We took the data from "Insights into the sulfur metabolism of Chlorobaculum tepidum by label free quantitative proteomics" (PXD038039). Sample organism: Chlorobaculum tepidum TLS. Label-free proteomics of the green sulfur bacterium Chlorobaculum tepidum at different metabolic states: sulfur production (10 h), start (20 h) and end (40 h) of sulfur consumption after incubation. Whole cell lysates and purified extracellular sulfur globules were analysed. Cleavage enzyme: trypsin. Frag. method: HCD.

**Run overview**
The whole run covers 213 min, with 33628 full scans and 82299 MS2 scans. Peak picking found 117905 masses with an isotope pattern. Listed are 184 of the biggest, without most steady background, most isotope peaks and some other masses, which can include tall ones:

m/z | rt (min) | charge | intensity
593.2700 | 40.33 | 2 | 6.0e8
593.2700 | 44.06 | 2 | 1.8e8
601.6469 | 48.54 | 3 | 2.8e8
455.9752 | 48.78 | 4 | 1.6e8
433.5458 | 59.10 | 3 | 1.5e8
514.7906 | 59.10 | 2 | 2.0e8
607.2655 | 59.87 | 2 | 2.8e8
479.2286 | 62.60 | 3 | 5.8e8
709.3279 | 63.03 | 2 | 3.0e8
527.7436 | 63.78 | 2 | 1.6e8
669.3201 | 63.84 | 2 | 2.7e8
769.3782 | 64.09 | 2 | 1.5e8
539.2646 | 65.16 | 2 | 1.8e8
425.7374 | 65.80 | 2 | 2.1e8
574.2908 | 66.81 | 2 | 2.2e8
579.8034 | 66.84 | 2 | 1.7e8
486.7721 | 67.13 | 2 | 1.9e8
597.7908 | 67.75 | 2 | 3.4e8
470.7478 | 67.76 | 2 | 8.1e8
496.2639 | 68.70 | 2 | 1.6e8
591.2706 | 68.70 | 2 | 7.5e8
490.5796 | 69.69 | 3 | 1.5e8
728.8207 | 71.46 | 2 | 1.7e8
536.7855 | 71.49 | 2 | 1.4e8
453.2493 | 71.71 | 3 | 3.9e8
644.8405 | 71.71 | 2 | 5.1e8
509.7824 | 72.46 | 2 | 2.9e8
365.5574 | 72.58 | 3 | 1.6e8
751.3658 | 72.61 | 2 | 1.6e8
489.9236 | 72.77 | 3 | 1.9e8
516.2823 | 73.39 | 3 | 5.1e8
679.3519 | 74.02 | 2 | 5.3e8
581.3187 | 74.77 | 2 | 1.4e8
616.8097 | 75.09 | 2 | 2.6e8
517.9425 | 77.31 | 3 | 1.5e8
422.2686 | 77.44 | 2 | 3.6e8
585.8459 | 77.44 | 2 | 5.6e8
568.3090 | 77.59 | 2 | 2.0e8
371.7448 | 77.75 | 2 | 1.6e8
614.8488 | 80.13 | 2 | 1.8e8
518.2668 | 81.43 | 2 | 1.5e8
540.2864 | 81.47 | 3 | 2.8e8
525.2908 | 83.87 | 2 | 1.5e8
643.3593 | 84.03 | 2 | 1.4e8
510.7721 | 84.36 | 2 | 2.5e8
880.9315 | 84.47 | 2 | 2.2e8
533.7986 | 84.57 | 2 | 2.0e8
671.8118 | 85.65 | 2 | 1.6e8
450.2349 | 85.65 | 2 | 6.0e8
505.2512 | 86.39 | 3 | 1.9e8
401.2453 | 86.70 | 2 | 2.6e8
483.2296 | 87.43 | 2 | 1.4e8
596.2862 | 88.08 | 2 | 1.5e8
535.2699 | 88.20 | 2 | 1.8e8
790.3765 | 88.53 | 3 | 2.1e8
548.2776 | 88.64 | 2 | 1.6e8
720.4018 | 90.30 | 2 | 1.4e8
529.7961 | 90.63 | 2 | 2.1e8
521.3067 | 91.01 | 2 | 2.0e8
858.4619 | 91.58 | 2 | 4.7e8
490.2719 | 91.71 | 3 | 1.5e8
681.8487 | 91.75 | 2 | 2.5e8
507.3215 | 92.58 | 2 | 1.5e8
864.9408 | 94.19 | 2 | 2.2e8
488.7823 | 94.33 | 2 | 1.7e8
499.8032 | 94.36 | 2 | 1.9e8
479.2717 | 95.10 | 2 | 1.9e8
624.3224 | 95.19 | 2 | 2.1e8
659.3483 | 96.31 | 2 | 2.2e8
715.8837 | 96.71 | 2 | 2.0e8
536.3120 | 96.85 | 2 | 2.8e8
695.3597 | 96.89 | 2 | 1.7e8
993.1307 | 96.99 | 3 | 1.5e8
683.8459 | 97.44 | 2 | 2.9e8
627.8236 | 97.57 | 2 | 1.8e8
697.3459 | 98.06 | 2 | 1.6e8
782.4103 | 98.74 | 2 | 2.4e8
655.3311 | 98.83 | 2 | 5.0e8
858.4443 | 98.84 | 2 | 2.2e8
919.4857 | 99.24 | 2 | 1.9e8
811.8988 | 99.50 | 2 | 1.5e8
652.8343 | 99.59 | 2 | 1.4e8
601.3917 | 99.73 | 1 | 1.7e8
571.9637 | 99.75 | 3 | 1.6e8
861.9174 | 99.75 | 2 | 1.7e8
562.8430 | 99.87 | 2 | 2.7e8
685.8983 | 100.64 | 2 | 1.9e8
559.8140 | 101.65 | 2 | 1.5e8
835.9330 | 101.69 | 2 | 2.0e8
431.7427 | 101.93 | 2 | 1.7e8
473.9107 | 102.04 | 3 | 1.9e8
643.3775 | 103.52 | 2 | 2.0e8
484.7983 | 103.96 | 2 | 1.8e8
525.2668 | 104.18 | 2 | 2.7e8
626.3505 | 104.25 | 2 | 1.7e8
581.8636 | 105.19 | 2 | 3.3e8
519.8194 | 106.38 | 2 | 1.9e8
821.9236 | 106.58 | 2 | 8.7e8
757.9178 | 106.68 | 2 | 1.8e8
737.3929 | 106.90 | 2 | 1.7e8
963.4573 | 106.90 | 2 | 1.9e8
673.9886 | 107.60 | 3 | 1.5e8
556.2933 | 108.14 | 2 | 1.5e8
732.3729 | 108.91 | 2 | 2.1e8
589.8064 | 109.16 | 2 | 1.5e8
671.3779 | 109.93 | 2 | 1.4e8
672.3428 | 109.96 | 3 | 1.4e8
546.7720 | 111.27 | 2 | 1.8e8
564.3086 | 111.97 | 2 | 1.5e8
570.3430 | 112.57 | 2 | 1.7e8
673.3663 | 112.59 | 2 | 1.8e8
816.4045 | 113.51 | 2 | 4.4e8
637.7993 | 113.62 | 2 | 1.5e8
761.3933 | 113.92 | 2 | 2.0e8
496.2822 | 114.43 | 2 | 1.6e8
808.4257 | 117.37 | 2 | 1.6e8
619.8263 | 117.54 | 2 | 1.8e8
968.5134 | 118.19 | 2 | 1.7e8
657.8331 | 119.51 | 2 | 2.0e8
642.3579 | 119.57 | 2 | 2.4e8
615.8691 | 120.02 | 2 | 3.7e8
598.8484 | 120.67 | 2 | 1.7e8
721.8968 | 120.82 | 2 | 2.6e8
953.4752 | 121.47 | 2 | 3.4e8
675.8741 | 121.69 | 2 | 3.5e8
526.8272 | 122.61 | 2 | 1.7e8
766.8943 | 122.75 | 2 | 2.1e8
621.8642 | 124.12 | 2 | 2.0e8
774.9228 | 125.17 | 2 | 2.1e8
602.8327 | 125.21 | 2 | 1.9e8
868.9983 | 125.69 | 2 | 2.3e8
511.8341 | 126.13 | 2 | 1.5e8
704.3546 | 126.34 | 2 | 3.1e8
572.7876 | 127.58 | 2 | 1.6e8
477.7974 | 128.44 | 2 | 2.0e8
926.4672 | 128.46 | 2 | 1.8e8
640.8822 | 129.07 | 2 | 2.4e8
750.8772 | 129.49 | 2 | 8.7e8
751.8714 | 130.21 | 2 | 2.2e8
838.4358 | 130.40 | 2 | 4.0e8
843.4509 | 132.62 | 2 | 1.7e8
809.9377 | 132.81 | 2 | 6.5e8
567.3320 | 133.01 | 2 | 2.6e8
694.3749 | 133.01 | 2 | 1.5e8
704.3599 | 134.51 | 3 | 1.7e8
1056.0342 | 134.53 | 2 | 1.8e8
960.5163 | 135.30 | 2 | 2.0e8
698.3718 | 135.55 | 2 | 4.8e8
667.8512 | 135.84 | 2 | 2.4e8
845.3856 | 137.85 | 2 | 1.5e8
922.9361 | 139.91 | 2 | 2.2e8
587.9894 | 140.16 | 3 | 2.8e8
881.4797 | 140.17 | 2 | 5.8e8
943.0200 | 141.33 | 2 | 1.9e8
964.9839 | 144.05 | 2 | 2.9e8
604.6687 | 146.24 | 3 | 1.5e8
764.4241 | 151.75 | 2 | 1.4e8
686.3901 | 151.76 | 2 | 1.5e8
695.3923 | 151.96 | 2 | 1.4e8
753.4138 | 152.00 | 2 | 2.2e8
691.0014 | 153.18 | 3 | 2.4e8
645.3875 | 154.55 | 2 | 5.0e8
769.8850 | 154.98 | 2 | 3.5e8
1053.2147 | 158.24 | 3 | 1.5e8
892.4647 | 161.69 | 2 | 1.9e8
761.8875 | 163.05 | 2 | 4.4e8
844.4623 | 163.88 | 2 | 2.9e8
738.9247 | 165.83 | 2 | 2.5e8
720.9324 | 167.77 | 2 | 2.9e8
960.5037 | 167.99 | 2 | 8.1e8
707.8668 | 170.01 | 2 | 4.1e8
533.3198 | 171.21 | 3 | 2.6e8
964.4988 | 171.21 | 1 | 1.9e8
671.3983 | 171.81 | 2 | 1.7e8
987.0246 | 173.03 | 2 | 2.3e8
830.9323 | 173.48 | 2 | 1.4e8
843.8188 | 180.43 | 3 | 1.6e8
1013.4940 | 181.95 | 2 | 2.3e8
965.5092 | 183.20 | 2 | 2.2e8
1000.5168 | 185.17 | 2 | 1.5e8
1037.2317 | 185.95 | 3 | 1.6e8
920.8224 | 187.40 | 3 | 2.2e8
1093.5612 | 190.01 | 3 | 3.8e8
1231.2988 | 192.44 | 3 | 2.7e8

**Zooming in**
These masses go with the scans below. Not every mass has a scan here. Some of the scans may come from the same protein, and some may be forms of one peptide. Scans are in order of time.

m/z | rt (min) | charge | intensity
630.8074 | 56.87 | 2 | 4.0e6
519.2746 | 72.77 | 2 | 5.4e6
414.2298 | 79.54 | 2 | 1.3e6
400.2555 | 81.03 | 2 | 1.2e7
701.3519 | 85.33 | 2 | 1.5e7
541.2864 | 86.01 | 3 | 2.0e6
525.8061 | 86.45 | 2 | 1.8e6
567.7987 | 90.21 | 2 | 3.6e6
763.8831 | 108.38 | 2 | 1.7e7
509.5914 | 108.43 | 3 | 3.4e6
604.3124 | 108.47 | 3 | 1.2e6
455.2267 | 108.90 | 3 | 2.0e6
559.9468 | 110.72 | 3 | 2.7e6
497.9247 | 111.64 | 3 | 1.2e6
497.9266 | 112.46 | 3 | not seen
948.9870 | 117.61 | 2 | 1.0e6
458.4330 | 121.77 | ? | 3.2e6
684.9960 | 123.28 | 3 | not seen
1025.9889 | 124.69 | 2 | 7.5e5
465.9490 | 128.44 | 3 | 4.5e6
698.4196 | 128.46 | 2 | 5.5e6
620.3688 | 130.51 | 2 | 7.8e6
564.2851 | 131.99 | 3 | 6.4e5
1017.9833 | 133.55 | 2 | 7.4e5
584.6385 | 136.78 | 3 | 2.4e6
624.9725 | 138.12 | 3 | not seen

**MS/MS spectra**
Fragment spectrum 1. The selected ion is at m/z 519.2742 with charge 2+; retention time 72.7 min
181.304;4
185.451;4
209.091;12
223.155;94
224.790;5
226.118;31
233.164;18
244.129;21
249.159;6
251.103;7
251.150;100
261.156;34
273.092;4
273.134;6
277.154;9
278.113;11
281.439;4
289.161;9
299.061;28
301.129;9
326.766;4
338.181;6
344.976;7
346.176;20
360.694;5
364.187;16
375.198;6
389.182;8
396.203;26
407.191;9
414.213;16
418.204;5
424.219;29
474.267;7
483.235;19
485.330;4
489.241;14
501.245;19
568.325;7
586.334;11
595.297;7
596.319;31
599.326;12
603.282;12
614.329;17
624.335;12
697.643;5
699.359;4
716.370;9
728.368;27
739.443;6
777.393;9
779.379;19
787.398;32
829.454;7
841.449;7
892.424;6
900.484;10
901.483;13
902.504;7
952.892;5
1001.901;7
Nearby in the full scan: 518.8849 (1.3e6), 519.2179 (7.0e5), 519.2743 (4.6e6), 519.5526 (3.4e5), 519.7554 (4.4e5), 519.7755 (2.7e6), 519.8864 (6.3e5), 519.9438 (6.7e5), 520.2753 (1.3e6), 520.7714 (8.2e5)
Assigned peaks: y2 +NK 261.156, y3 +Y 424.219, y5 +SI 624.335, y6 +Y 787.398, y7 +L 900.484, b2 +HL 251.150, b3 +Y 414.213, b4 +S 501.245, b5 +I 614.329, b6 +Y 777.393, y2-NH3 244.129, y3-NH3 407.191, b3-H2O 396.203, b4-H2O 483.235, b5-H2O 596.319, a2 223.155, a5 586.334, int(LY-CO) 249.159, int(YS) 251.103, int(LY) 277.154, int(YN) 278.113, int(LYS-H2O) 346.176, int(LYS) 364.187
Proposed peptide: HLYSIYNK
Conf.: high

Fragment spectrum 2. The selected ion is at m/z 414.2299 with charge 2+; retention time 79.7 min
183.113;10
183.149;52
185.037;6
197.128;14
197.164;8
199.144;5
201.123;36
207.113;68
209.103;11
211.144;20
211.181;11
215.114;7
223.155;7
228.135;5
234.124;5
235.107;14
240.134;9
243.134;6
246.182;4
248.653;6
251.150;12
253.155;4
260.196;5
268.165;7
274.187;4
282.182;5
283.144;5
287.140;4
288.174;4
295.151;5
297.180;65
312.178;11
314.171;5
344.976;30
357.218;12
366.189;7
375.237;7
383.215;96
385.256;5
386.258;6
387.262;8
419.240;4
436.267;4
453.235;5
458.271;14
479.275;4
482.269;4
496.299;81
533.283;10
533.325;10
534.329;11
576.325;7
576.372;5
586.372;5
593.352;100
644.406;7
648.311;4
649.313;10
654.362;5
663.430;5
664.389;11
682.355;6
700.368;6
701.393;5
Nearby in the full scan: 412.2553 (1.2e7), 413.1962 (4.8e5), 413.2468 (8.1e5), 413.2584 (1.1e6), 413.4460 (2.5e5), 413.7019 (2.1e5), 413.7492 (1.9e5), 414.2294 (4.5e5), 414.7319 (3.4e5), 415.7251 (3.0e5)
Assigned peaks: y2 +HR 312.178, y3 +A 383.215, y4 +L 496.299, y4++ 248.653, y5 +P 593.352, y5++ 297.180, y6 +A 664.389, b2 +YA 235.107, y2-NH3 295.151, y3-NH3 366.189, y4-NH3 479.275, y5-NH3 576.325, a2 207.113, int(PL-CO) 183.149, int(AH) 209.103, int(PL) 211.144, int(APL) 282.182, int(PLAH) 419.240
Proposed peptide: YAPLAHR
Conf.: high

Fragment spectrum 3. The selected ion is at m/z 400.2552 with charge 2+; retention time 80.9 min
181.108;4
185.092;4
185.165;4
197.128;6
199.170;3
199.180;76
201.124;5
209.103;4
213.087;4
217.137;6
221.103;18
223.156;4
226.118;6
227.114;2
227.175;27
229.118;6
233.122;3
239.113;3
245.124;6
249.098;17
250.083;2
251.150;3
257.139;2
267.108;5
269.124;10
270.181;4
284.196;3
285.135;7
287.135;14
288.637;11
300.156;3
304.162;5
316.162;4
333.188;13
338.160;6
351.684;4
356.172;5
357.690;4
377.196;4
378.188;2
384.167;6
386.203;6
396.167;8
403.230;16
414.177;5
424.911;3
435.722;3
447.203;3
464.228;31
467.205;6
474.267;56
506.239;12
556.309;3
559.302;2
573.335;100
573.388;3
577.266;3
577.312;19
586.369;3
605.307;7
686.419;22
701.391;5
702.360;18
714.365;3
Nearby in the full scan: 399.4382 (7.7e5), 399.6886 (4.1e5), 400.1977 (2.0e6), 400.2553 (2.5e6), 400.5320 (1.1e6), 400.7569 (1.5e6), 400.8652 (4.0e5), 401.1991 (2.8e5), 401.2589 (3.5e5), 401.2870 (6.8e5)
Assigned peaks: y2 +ER 304.162, y3 +V 403.230, y4 +A 474.267, y5 +V 573.335, y6 +L 686.419, b2 +LL 227.175, y2-NH3 287.135, y3-NH3 386.203, y5-NH3 556.309, a2 199.180, int(VE-CO) 201.124, int(VE) 229.118, int(VAV) 270.181, int(LVA) 284.196, int(AVE) 300.156
Proposed peptide: LLVAVER
Conf.: high
Probably co-isolated: EHFAHLMASR (3+, m/z 400.20): b2 267.108, y3 333.188, b3 414.177, y4 464.228, y5 577.312

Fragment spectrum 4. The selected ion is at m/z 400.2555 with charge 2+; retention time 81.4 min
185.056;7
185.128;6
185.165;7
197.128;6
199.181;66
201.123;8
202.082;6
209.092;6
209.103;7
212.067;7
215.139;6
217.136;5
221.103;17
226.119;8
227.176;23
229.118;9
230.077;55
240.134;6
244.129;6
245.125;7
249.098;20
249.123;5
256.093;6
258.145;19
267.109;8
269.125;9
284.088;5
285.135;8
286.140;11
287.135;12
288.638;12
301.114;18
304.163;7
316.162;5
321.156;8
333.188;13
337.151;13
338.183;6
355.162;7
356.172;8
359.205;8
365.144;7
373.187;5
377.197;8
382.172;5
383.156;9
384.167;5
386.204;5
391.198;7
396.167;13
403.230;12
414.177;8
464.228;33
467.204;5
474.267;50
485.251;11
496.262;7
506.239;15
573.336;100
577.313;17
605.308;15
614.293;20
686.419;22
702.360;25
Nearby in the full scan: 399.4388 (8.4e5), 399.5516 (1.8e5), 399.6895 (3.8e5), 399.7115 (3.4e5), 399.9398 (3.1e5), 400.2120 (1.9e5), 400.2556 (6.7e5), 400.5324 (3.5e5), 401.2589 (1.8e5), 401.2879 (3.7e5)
The same precursor as scan 3. Shared peaks include that scan's b2, y2, y3, y4, y5 and y6.
Assigned peaks: y2 +ER 304.163, y3 +V 403.230, y4 +A 474.267, y5 +V 573.336, y6 +L 686.419, b2 +LL 227.176, y2-NH3 287.135, y3-NH3 386.204, a2 199.181
Proposed peptide: LLVAVER
Conf.: high

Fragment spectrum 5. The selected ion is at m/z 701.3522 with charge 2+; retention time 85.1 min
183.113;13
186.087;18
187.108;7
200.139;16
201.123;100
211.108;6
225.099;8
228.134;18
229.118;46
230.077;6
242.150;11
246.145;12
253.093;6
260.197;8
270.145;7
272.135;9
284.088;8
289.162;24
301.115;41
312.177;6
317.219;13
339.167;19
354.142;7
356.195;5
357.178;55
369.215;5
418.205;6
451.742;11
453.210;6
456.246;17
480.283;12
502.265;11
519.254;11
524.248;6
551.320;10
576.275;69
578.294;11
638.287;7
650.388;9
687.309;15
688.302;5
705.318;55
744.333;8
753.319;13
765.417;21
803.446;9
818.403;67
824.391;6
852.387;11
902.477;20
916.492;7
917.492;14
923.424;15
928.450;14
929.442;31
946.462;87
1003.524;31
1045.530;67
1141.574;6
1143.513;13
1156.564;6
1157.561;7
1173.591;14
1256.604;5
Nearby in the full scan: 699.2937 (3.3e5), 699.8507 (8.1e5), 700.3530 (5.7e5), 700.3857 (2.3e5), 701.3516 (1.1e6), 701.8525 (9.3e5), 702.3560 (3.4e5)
Assigned peaks: y2 +NR 289.162, y3 +E 418.205, y4 +T 519.254, y5 +G 576.275, y6 +E 705.318, y7 +L 818.403, y8 +Q 946.462, y9 +V 1045.530, y10 +Q 1173.591, b2 +DL 229.118, b3 +Q 357.178, b4 +V 456.246, y2-NH3 272.135, y6-H2O 687.309, y8-H2O 928.450, y8-NH3 929.442, y10-NH3 1156.564, y10-H2O++ 578.294, b2-H2O 211.108, b3-H2O 339.167, a2 201.123, int(QV-CO) 200.139, int(QV) 228.134, int(LQ) 242.150, int(QVQ) 356.195, y10-NH3 iso1 1157.561
Proposed peptide: DLQVQLEGTENR
Conf.: high

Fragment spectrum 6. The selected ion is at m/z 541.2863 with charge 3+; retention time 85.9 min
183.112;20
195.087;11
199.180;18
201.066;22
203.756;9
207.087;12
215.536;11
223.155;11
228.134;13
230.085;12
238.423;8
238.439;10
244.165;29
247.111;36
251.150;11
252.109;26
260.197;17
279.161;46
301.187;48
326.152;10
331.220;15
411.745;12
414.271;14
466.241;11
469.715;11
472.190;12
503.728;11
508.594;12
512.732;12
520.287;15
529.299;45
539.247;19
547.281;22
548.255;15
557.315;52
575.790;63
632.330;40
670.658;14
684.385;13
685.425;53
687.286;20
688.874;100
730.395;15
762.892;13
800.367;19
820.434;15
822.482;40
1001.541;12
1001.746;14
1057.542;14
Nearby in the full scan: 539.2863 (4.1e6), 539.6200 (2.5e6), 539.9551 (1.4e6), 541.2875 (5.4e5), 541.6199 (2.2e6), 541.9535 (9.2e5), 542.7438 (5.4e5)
Assigned peaks: y2 +PK 244.165, y3 +G 301.187, y4 +I 414.271, y7 +SAI 685.425, y8 +H 822.482, y8++ 411.745, b2 +HN 252.109, b4 +GY 472.190, b6 +QS 687.286, b7 +L 800.367, b9++ +HS 512.732, b10++ +A 548.255, b9-H2O++ 503.728, b10-H2O++ 539.247, int(QSLH) 466.241
Proposed peptide: HNGYQSLHSAIIGPK
Conf.: high

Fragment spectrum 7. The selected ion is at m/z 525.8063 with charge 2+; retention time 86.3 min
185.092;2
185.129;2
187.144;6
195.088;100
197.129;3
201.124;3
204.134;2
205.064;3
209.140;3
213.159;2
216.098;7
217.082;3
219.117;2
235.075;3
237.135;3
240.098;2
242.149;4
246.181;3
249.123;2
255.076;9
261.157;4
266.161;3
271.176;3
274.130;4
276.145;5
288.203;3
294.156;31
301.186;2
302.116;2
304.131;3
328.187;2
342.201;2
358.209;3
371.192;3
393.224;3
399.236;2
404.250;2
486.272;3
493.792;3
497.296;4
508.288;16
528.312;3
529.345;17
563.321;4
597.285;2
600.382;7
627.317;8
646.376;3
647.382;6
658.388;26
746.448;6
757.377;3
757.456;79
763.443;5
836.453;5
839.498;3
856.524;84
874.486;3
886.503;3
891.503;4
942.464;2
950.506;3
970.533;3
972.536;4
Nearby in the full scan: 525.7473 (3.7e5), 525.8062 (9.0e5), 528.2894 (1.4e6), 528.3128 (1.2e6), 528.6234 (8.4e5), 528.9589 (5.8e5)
Assigned peaks: y2 +IR 288.203, y4 +LQ 529.345, y5 +E 658.388, y6 +V 757.456, y7 +V 856.524, y8++ +H 497.296, b2 +GH 195.088, b3 +V 294.156, b4 +V 393.224, y2-NH3 271.176, y3-NH3 399.236, y7-NH3 839.498, b3-H2O 276.145, a3 266.161, int(HV-CO) 209.140, int(HV) 237.135, int(LQ) 242.149, int(VVE) 328.187, int(VEL) 342.201, int(ELQ) 371.192
Proposed peptide: GHVVELQIR
Conf.: high

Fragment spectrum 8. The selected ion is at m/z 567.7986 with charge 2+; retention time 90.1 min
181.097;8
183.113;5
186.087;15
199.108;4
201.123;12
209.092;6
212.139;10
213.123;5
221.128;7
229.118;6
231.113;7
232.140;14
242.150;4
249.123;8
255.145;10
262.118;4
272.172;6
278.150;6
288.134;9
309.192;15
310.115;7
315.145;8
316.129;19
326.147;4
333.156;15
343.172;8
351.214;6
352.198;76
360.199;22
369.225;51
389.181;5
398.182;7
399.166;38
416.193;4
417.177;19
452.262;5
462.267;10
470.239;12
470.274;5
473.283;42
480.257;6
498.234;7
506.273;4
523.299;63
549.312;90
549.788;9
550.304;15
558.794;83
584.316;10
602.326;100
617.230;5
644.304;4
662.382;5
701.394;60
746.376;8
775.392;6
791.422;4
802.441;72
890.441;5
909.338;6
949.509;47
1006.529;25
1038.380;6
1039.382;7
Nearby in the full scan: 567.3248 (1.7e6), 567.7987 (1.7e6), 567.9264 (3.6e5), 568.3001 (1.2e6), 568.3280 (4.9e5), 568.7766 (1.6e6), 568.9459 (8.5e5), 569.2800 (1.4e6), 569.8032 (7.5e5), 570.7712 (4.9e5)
Assigned peaks: y2 +GR 232.140, y3 +Q 360.199, y4 +L 473.283, y5 +E 602.326, y6 +V 701.394, y7 +T 802.441, y8 +F 949.509, y9 +G 1006.529, b2 +QG 186.087, b3 +F 333.156, b7 775.392, y3-NH3 343.172, y5-H2O 584.316, b3-H2O 315.145, b3-NH3 316.129, b4-H2O 416.193, b4-NH3 417.177, b6-H2O 644.304, p-H2O++ 558.794, int(TV-H2O) 183.113, int(TV) 201.123, int(FT-CO) 221.128, int(VE) 229.118, int(FT-H2O) 231.113, int(LQ) 242.150, int(FT) 249.123
Proposed peptide: QGFTVELQGR
Conf.: high

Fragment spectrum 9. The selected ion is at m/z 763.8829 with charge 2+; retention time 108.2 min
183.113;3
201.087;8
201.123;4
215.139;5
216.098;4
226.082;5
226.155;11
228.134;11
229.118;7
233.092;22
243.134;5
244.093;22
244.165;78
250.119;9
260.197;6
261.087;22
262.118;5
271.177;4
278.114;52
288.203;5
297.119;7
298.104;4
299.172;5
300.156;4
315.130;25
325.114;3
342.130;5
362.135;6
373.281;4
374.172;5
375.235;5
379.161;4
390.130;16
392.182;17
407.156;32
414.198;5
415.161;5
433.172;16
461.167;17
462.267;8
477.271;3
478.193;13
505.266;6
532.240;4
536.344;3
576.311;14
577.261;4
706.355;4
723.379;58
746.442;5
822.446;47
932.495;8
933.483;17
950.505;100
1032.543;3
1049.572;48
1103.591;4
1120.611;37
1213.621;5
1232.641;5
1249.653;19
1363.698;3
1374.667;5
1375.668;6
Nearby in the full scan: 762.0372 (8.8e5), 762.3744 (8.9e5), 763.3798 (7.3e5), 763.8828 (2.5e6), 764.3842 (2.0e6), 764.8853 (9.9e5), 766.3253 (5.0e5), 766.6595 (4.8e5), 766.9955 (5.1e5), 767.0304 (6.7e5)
Assigned peaks: y2 +IR 288.203, y3 +S 375.235, y4 +S 462.267, y5 +N 576.311, y6 +F 723.379, y7 +V 822.446, y8 +Q 950.505, y9 +V 1049.572, y10 +A 1120.611, y11 +E 1249.653, y12 +N 1363.698, b2 +YN 278.114, b3 +E 407.156, b4 +A 478.193, b5 +V 577.261, y2-NH3 271.177, y6-NH3 706.355, y8-H2O 932.495, y8-NH3 933.483, y9-NH3 1032.543, y10-NH3 1103.591, b2-NH3 261.087, b3-NH3 390.130, b4-NH3 461.167, a2 250.119, a3 379.161, int(SI-H2O) 183.113, int(EA) 201.087, int(SI) 201.123, int(NE-CO) 216.098, int(NE-H2O) 226.082, int(VQ) 228.134, int(NE) 244.093, int(FN) 262.118, int(NEA-H2O) 297.119, int(AVQ) 299.172, int(EAV) 300.156, int(NEA) 315.130, int(NEAV) 414.198
Proposed peptide: YNEAVQVFNSSIR
Conf.: high

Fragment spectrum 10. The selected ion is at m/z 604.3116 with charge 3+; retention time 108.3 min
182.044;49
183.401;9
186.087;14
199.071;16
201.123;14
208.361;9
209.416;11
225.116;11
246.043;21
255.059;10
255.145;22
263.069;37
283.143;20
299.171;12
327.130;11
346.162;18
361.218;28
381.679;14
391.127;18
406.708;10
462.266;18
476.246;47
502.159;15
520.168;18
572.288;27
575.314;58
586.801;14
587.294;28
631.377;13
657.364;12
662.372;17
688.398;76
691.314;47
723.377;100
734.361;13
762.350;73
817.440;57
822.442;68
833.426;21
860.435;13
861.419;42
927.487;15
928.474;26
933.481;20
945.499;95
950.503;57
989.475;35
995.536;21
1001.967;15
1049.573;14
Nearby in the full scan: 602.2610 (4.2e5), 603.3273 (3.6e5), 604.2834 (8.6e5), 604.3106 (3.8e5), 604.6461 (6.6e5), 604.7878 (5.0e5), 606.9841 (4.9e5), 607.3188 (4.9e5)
Against scan 9, this peptide measures about 284.16 Da heavier. Shared peaks include scan 9's y4, y6, y7, y8 and y9. Shifted by that mass: scan 9's b3 to 691.314 (b5 here), b4 to 762.350 (b6 here), b5 to 861.419 (b7 here).
Assigned peaks: y4 462.266, y6 +FN 723.377, y7 +V 822.442, y8 +Q 950.503, y9 +V 1049.573, b5 691.314, b5++ 346.162, b6 +A 762.350, b6++ 381.679, b7 +V 861.419, b8 +Q 989.475, y8-NH3 933.481, y14-NH3++ 833.426, int(AVQ) 299.171
Proposed peptide: QRYNEAVQVFNSSIR
Conf.: fairly high
Probably co-isolated: DM(+15.99)QELVDSVR (2+, m/z 604.28): b2 263.069, y3 361.218, b3 391.127, y4 476.246, b4 520.168, y5 575.314, y6 688.398, y7 817.440, y8 945.499

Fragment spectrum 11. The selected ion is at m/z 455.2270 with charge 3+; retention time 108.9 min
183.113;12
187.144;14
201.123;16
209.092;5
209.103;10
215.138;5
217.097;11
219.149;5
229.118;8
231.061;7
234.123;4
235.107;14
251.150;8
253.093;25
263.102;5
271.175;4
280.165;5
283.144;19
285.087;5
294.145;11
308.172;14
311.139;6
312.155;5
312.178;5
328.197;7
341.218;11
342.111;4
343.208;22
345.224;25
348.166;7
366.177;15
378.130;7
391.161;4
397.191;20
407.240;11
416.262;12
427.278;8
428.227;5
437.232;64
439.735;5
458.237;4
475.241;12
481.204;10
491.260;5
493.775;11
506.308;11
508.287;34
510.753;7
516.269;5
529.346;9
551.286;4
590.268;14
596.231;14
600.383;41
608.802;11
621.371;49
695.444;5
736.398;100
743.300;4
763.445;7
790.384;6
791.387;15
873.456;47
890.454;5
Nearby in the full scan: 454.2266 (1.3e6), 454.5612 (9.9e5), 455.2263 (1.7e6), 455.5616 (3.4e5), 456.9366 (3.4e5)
Assigned peaks: y3 +GIR 345.224, y4 +Y 508.287, y5 +L 621.371, y6 +D 736.398, y7 +H 873.456, y7++ 437.232, y8++ +I 493.775, y9++ +D 551.286, y10++ +D 608.802, b2 +FD 263.102, b3 +D 378.130, b6 +IHD 743.300, y2-NH3 271.175, y3-NH3 328.197, y4-NH3 491.260, y7-H2O++ 428.227, a2 235.107, int(DI-CO) 201.123, int(DI) 229.118, int(DD) 231.061, int(IH) 251.150, int(HD) 253.093, int(DIH) 366.177, int(DDIH) 481.204
Proposed peptide: FDDIHDLYGIR
Conf.: high

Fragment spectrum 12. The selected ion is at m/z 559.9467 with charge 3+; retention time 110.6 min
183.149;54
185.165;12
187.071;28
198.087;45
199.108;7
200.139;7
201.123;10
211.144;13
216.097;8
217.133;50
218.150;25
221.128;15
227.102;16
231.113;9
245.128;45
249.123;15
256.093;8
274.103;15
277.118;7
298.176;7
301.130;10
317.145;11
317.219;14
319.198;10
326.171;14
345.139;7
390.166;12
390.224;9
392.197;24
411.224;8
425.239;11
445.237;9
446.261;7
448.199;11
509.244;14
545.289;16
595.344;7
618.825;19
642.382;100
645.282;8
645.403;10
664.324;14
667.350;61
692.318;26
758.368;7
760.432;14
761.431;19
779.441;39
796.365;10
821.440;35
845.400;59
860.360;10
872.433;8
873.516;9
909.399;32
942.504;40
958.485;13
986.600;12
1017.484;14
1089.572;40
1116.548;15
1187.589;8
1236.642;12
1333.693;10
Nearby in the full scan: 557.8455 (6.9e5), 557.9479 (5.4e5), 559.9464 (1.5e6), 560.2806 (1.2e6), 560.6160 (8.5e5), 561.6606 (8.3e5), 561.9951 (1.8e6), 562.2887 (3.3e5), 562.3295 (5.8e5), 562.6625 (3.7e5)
Assigned peaks: y2 +AK 218.150, y3 +V 317.219, y4 +E 446.261, y6 +PV 642.382, y7 +H 779.441, y7++ 390.224, y8 +Y 942.504, y9 +F 1089.572, y9++ 545.289, y10 +F 1236.642, y10++ 618.825, y11 +P 1333.693, y11++ 667.350, b3 +ASG 216.097, b4 +E 345.139, y2-H2O 200.139, y2-NH3 201.123, y7-H2O 761.431, b3-H2O 198.087, a4 317.145, int(SGE-H2O) 256.093, int(SGE) 274.103, int(PVE) 326.171, int(PFF) 392.197, int(PVEV) 425.239, int(FYH) 448.199, int(PFFYH) 692.318
Proposed peptide: ASGEPFFYHPVEVAK
Conf.: high

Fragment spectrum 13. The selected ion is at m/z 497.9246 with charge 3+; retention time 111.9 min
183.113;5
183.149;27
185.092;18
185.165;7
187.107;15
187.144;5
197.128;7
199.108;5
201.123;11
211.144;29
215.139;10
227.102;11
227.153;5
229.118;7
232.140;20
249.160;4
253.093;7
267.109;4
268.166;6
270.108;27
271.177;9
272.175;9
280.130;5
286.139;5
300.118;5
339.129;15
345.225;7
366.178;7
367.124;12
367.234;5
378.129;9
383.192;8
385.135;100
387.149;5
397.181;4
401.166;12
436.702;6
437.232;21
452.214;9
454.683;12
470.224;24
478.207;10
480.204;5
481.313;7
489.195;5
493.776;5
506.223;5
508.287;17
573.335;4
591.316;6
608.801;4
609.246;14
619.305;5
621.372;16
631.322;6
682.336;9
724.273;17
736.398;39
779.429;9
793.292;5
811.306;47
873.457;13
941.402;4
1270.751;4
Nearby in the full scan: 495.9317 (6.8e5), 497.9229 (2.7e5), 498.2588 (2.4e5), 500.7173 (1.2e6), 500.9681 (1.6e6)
Against scan 11, the neutral mass is about 128.09 Da heavier. The peaks in common include scan 11's y3, y4, y5, y6, y7, y7++, y8++ and y10++. Shifted by that mass: that scan's b3 to 506.223 (b4 here).
Assigned peaks: y3 +GIR 345.225, y4 +Y 508.287, y5 +L 621.372, y6 +D 736.398, y7 +H 873.457, y7++ 437.232, y8++ +I 493.776, y10++ +DD 608.801, y11++ +F 682.336, b4 506.223, b5 +I 619.305, y2-NH3 271.177, b4-NH3 489.195, a5 591.316
Proposed peptide: KFDDIHDLYGIR
Conf.: high

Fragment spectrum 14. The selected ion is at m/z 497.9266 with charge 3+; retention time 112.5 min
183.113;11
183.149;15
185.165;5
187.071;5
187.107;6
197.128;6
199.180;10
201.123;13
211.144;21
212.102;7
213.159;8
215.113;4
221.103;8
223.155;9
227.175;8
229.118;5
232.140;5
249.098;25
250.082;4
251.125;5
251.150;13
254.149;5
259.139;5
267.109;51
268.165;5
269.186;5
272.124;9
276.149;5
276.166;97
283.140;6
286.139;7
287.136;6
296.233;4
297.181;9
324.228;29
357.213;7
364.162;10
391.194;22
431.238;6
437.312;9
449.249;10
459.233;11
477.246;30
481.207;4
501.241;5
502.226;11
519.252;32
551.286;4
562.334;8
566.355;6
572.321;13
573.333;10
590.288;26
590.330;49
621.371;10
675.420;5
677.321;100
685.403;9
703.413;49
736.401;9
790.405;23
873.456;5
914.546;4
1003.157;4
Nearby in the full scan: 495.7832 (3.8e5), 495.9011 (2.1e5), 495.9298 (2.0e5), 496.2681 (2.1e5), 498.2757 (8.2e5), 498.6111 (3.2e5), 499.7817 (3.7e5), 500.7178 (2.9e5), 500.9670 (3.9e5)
Same precursor as scan 13. The peaks in common include scan 13's y5, y6 and y7.
Assigned peaks: y5 621.371, y6 +D 736.401, y7 +H 873.456, y9++ +DI 551.286, b2 +KF 276.166, b3 +D 391.194, b2-NH3 259.139
Proposed peptide: KFDDIHDLYGIR
Conf.: fairly high
Probably co-isolated: EHPLILLSAQDTR (3+, m/z 498.28): b2 267.109, b3 364.162, b4 477.246, y4 519.252, y5 590.288, b5 590.330, y6 677.321, b6 703.413, y7 790.405

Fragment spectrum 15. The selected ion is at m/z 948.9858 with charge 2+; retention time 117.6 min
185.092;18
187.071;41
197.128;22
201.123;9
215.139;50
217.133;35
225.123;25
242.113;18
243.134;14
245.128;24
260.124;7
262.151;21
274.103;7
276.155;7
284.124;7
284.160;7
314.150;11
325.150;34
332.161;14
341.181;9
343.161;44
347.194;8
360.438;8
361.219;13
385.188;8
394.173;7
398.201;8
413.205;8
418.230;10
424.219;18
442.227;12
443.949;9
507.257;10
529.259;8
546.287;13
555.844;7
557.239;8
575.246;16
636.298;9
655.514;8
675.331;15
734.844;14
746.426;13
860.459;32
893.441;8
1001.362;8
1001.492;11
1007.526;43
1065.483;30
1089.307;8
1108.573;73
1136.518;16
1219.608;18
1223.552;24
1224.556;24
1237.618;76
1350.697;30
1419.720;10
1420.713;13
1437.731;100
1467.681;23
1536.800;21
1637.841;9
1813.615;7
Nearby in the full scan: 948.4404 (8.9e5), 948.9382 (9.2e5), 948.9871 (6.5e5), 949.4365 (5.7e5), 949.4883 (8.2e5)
Assigned peaks: y2 +SR 262.151, y3 +V 361.219, y8 860.459, y9 +F 1007.526, y10 +T 1108.573, y11 +E 1237.618, y12 +L 1350.697, y13 +S 1437.731, y14 +V 1536.800, y15 +T 1637.841, b3 +SAT 260.124, y11-H2O 1219.608, y13-H2O 1419.720, y13-NH3 1420.713, b3-H2O 242.113, b4-H2O 343.161, b5-H2O 442.227, b6-H2O 529.259, int(TV) 201.123
Proposed peptide: SATTVSLETFNGSQIVSR
Conf.: high
Probably co-isolated: EIGEPFSAGDFAEQAAEK (2+, m/z 948.44): b2 243.134, y2 276.155, y3 347.194, y4 418.230, y5 546.287, y6 675.331, y8 893.441, y10 1065.483, y11 1136.518, y12 1223.552, y14 1467.681

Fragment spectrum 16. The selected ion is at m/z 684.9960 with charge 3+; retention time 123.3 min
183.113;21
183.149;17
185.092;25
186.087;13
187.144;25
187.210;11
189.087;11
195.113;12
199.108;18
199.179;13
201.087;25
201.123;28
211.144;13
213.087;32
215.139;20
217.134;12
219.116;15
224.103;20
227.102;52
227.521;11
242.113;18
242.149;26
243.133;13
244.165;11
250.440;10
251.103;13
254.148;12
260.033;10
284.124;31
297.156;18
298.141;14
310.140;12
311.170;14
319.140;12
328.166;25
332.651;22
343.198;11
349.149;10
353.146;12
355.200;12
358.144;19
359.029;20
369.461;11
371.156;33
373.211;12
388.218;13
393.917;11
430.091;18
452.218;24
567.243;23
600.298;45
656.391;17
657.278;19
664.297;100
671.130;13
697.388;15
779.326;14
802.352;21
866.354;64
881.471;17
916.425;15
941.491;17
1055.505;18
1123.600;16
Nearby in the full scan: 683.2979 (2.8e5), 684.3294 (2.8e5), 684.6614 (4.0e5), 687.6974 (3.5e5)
Assigned peaks: y4 452.218, y5 +D 567.243, y5++ 284.124, y6 +P 664.297, y6++ 332.651, y7 +D 779.326, y8 +S 866.354, b4 373.211, b9 941.491, y4-CH4SO 388.218, y6-CH4SO 600.298, y8-CH4SO 802.352, b3-H2O 242.113, b4-H2O 355.200, b7-H2O 697.388, b10-NH3 1055.505, int(QLT) 343.198, int(PEM) 358.144
Proposed peptide: ATSIQLTPEMLSDPDAM(+15.99)SK at M+2
Conf.: fairly high

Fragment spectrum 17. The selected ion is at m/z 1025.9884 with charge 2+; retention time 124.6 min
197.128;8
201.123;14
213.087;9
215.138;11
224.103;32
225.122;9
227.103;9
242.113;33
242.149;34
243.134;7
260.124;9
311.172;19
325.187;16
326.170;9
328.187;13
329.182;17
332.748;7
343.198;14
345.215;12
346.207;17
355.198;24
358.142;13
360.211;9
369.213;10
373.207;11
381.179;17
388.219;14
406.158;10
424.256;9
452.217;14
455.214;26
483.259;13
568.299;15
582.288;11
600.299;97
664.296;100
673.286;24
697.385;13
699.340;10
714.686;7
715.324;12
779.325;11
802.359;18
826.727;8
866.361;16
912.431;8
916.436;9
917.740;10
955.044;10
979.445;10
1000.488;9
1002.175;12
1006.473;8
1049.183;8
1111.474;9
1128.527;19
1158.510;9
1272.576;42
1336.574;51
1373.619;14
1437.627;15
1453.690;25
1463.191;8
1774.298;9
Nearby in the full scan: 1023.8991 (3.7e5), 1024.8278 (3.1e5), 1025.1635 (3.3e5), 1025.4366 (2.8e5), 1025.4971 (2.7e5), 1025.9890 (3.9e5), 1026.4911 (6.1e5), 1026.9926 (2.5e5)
Assigned peaks: y3 +M(+15.99)SK 381.179, y4 +A 452.217, y6 +PD 664.296, y7 +D 779.325, y8 +S 866.361, y9 +L 979.445, y12 +PEM 1336.574, y13 +T 1437.627, b3 +ATS 260.124, b4 +I 373.207, y4-CH4SO 388.219, y6-CH4SO 600.299, y7-CH4SO 715.324, y8-CH4SO 802.359, y12-CH4SO 1272.576, y13-CH4SO 1373.619, b3-H2O 242.113, b4-H2O 355.198, b5-H2O 483.259, b7-H2O 697.385, a4 345.215, int(SIQ-H2O) 311.172, int(QLT-H2O) 325.187, int(SIQ) 329.182, int(QLT) 343.198, int(PEM) 358.142, int(PEMLSD) 673.286
Proposed peptide: ATSIQLTPEMLSDPDAM(+15.99)SK
Conf.: high

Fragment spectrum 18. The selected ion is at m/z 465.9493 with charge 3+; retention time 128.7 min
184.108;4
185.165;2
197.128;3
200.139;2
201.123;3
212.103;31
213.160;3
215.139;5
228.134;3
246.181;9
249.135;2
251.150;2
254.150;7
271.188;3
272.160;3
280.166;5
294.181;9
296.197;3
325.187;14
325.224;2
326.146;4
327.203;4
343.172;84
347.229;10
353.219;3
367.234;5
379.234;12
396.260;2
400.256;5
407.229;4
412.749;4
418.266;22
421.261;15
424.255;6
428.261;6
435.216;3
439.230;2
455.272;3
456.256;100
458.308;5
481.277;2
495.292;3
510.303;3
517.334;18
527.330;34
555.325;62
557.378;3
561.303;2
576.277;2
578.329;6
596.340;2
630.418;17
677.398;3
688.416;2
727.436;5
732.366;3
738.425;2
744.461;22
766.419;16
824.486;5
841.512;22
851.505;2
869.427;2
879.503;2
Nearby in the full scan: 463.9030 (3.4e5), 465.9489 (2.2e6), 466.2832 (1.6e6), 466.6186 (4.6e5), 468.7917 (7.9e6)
Assigned peaks: y2 +VK 246.181, y3 +T 347.229, y4 +A 418.266, y5 +V 517.334, y6 +L 630.418, y7 +N 744.461, y8 +P 841.512, y8++ 421.261, b3 +RAD 343.172, b4 +L 456.256, b5 +V 555.325, b7 +PN 766.419, b8 +L 879.503, y4-H2O 400.256, y4-NH3++ 201.123, y7-NH3 727.436, y8-NH3 824.486, y8-NH3++ 412.749, b3-NH3 326.146, b4-NH3 439.230, b9-NH3++ 481.277, a4 428.261, a5 527.330, a7 738.425, a8 851.505, int(PN-CO) 184.108, int(LV-CO) 185.165, int(VP) 197.128, int(NL-CO) 200.139, int(PN) 212.103, int(LV) 213.160, int(NL) 228.134, int(VAT-H2O) 254.150, int(VAT) 272.160, int(PNL) 325.187, int(NLV) 327.203, int(LVPN) 424.255, int(PNLVA) 495.292, int(PNLVAT) 596.340
Proposed peptide: RADLVPNLVATVK
Conf.: high

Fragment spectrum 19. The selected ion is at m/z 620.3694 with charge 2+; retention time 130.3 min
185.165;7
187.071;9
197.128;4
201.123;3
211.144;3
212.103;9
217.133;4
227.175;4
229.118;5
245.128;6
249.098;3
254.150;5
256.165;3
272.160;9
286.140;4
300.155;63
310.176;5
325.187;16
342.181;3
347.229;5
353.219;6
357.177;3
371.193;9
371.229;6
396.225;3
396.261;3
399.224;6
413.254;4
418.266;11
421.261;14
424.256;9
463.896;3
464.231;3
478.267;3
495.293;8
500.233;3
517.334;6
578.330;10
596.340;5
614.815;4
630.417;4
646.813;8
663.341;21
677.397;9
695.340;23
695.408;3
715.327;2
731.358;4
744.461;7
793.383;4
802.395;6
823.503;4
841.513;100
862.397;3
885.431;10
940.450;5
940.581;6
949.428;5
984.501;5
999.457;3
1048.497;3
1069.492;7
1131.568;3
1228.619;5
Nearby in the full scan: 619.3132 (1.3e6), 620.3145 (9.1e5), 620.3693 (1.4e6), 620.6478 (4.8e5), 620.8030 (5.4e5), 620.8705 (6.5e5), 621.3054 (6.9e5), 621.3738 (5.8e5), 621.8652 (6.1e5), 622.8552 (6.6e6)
Against scan 18, this peptide measures about 156.10 Da lighter. Recurring here: that scan's y3, y4, y5, y6, y7, y8 and y8++. Moved by the same mass: that scan's b3 to 187.071 (b2 here), b4 to 300.155 (b3 here), b5 to 399.224 (b4 here).
Assigned peaks: y3 +TVK 347.229, y4 +A 418.266, y5 +V 517.334, y6 +L 630.417, y7 +N 744.461, y8 +P 841.513, y8++ 421.261, y9 +V 940.581, b2 +AD 187.071, b3 +L 300.155, b4 +V 399.224, y8-H2O 823.503, b5-H2O 478.267, a3 272.160, a4 371.229, int(VP) 197.128, int(TV) 201.123, int(PN) 212.103, int(DL) 229.118, int(PNL) 325.187, int(LVPN) 424.256, int(PNLVA) 495.293, int(PNLVAT) 596.340
Proposed peptide: ADLVPNLVATVK
Conf.: high
Probably co-isolated: AALDVPPFVM(+15.99)AGGHASFR (3+, m/z 620.31): b3 256.165, b4 371.193, y7 731.358, y8 802.395, y9 949.428, y10 1048.497

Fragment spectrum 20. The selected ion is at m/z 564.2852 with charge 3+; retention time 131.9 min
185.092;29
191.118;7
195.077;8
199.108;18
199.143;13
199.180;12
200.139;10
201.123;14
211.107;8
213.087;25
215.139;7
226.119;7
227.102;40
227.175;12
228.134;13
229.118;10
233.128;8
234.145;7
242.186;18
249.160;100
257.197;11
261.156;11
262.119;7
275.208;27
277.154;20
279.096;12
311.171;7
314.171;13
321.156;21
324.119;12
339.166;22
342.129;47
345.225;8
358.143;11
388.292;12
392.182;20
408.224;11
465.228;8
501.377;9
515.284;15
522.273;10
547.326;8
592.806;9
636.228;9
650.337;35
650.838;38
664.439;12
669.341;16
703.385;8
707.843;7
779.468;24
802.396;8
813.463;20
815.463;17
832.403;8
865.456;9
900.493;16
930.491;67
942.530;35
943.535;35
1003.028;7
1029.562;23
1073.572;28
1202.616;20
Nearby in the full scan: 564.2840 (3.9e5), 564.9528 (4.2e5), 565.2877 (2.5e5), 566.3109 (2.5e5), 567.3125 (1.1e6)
Assigned peaks: y2 +KK 275.208, y3 +L 388.292, y4 +L 501.377, y5 +Y 664.439, y6 +D 779.468, y7 +Y 942.530, y8 +M 1073.572, y9 +E 1202.616, y10++ +P 650.337, y11++ +D 707.843, b2 +YI 277.154, b3 +D 392.182, y2-H2O 257.197, y9-H2O++ 592.806, a2 249.160, int(DPE-H2O) 324.119, int(DPE) 342.129, int(PEM) 358.143, y10++ iso1 650.838, y7 iso1 943.535
Proposed peptide: YIDPEMYDYLLKK
Conf.: high

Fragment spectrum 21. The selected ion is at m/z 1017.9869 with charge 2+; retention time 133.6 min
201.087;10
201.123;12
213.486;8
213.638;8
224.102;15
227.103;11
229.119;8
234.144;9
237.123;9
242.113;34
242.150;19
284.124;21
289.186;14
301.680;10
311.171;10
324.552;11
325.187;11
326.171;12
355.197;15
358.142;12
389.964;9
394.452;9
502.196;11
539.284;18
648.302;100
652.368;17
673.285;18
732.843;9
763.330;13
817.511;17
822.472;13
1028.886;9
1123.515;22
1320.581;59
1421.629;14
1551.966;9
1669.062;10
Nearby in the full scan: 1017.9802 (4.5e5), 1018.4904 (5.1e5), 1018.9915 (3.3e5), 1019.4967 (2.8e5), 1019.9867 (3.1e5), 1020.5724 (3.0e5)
Relative to scan 17, the neutral mass is about 16.00 Da lighter. Shifted by that mass: scan 17's y6 to 648.302, y7 to 763.330, y12 to 1320.581, y13 to 1421.629.
Assigned peaks: y2 +SK 234.144, y6 648.302, y7 +D 763.330, y12 1320.581, y13 +T 1421.629, b3-H2O 242.113, b4-H2O 355.197, int(PDA) 284.124, int(PEM) 358.142, int(PDAMS) 502.196, int(PEMLSD) 673.285
Proposed peptide: ATSIQLTPEMLSDPDAMSK
Conf.: fairly high

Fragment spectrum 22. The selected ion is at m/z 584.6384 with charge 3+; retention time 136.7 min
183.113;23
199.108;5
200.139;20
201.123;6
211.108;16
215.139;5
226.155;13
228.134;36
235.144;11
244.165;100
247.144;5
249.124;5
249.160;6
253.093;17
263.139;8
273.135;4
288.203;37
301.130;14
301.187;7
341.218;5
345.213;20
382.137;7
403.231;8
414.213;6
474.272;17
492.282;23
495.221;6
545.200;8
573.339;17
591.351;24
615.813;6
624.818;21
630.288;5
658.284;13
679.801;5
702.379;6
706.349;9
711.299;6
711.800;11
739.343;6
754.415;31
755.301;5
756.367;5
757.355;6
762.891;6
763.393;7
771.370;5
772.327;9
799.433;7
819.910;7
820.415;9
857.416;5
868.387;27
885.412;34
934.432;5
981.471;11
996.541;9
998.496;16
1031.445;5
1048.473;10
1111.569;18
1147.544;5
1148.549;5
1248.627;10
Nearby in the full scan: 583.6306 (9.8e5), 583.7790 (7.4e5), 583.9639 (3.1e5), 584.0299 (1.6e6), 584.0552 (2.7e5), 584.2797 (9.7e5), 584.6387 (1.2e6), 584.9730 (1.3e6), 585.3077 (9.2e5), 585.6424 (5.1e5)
Assigned peaks: y2 +PK 244.165, y3 +T 345.213, y4 +F 492.282, y5 +V 591.351, y6 +Y 754.415, y8 +EI 996.541, y9 +D 1111.569, y10 +H 1248.627, y10++ 624.818, y11++ +Y 706.349, y12++ +L 762.891, y13++ +N 819.910, b2 +LN 228.134, b3 +L 341.218, b6 +YHD 756.367, b7 +E 885.412, b8 +I 998.496, y2-H2O 226.155, y4-H2O 474.272, y5-H2O 573.339, y10-H2O++ 615.813, b2-NH3 211.108, b6-NH3 739.343, b7-NH3 868.387, b8-NH3 981.471, a2 200.139, a7 857.416, int(TP) 199.108, int(YV-CO) 235.144, int(VF) 247.144, int(FT) 249.124, int(HD) 253.093, int(YV) 263.139, int(YH-CO) 273.135, int(YH) 301.130, int(HDE) 382.137, int(LYH) 414.213, int(HDEI) 495.221, int(YHDE) 545.200, y12++ iso1 763.393, y13++ iso1 820.415
Proposed peptide: LNLYHDEIYVFTPK
Conf.: high
Probably co-isolated: DAFHHYIM(+15.99)HHDLPEGLDIR (4+, m/z 583.78): y2 288.203, y3 403.231, y6 702.379, y7 799.433, b8 1031.445

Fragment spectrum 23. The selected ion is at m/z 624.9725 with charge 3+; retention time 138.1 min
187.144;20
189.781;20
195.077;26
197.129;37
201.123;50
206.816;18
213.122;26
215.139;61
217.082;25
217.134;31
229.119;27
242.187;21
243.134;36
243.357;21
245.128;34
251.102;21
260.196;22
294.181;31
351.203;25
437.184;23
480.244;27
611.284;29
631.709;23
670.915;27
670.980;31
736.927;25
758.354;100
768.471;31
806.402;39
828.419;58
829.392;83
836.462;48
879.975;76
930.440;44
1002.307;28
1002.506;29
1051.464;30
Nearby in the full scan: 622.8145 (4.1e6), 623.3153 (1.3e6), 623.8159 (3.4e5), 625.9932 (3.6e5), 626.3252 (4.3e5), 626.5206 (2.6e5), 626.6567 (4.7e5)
Assigned peaks: y2 +FK 294.181, y3 +G 351.203, y4 +E 480.244, y5 +M 611.284, y6 +F 758.354, y7 +A 829.392, y8 +T 930.440, b2 +EL 243.134, a2 215.139
Proposed peptide: ELIKDADSATAFMEGFK
Conf.: high

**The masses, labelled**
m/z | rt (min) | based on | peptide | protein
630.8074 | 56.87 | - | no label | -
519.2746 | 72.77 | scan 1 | HLYSIYNK | relA
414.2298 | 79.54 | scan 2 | YAPLAHR | relA
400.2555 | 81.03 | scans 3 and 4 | LLVAVER | LemA family protein (Q4W537)
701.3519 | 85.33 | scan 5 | DLQVQLEGTENR | LemA family protein (Q4W537)
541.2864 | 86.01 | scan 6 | HNGYQSLHSAIIGPK | relA
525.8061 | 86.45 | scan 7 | GHVVELQIR | relA
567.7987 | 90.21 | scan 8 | QGFTVELQGR | relA
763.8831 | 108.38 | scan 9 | YNEAVQVFNSSIR | LemA family protein (Q4W537)
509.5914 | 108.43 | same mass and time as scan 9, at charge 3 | YNEAVQVFNSSIR | LemA family protein (Q4W537)
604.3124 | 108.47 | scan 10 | QRYNEAVQVFNSSIR | LemA family protein (Q4W537)
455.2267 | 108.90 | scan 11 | FDDIHDLYGIR | relA
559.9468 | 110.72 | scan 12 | ASGEPFFYHPVEVAK | relA
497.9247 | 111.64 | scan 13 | KFDDIHDLYGIR | relA
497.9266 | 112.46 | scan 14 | KFDDIHDLYGIR | relA
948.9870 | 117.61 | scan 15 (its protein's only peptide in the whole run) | SATTVSLETFNGSQIVSR | Membrane protein, putative (Q8KC76) (rests on one peptide)
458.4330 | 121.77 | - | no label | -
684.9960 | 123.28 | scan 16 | ATSIQLTPEMLSDPDAM(+15.99)SK at M+2 | LemA family protein (Q4W537)
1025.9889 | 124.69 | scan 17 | ATSIQLTPEMLSDPDAM(+15.99)SK | LemA family protein (Q4W537)
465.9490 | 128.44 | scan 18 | RADLVPNLVATVK | LemA family protein (Q4W537)
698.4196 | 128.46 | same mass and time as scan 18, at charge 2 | RADLVPNLVATVK | LemA family protein (Q4W537)
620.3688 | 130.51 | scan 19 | ADLVPNLVATVK | LemA family protein (Q4W537)
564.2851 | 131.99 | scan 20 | YIDPEMYDYLLKK | relA
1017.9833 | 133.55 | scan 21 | ATSIQLTPEMLSDPDAMSK | LemA family protein (Q4W537)
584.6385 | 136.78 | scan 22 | LNLYHDEIYVFTPK | relA
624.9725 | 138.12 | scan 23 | ELIKDADSATAFMEGFK | relA

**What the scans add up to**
- Scans 1, 2, 6, 7, 8, 11, 12, 13, 14, 20, 22 and 23: 11 peptides of GTP pyrophosphokinase (relA, Q8KC80). These scans cover residues 49-63, 175-181, 198-210, 236-245, 248-255, 262-273, 311-334 and 372-402 of its 731 residues.
- Scans 3, 4, 5, 9, 10, 16, 17, 18, 19 and 21: 7 peptides of LemA family protein (CT1790.1, Q4W537). These scans cover residues 47-59, 79-97, 112-118, 130-141 and 147-161 of its 195 residues.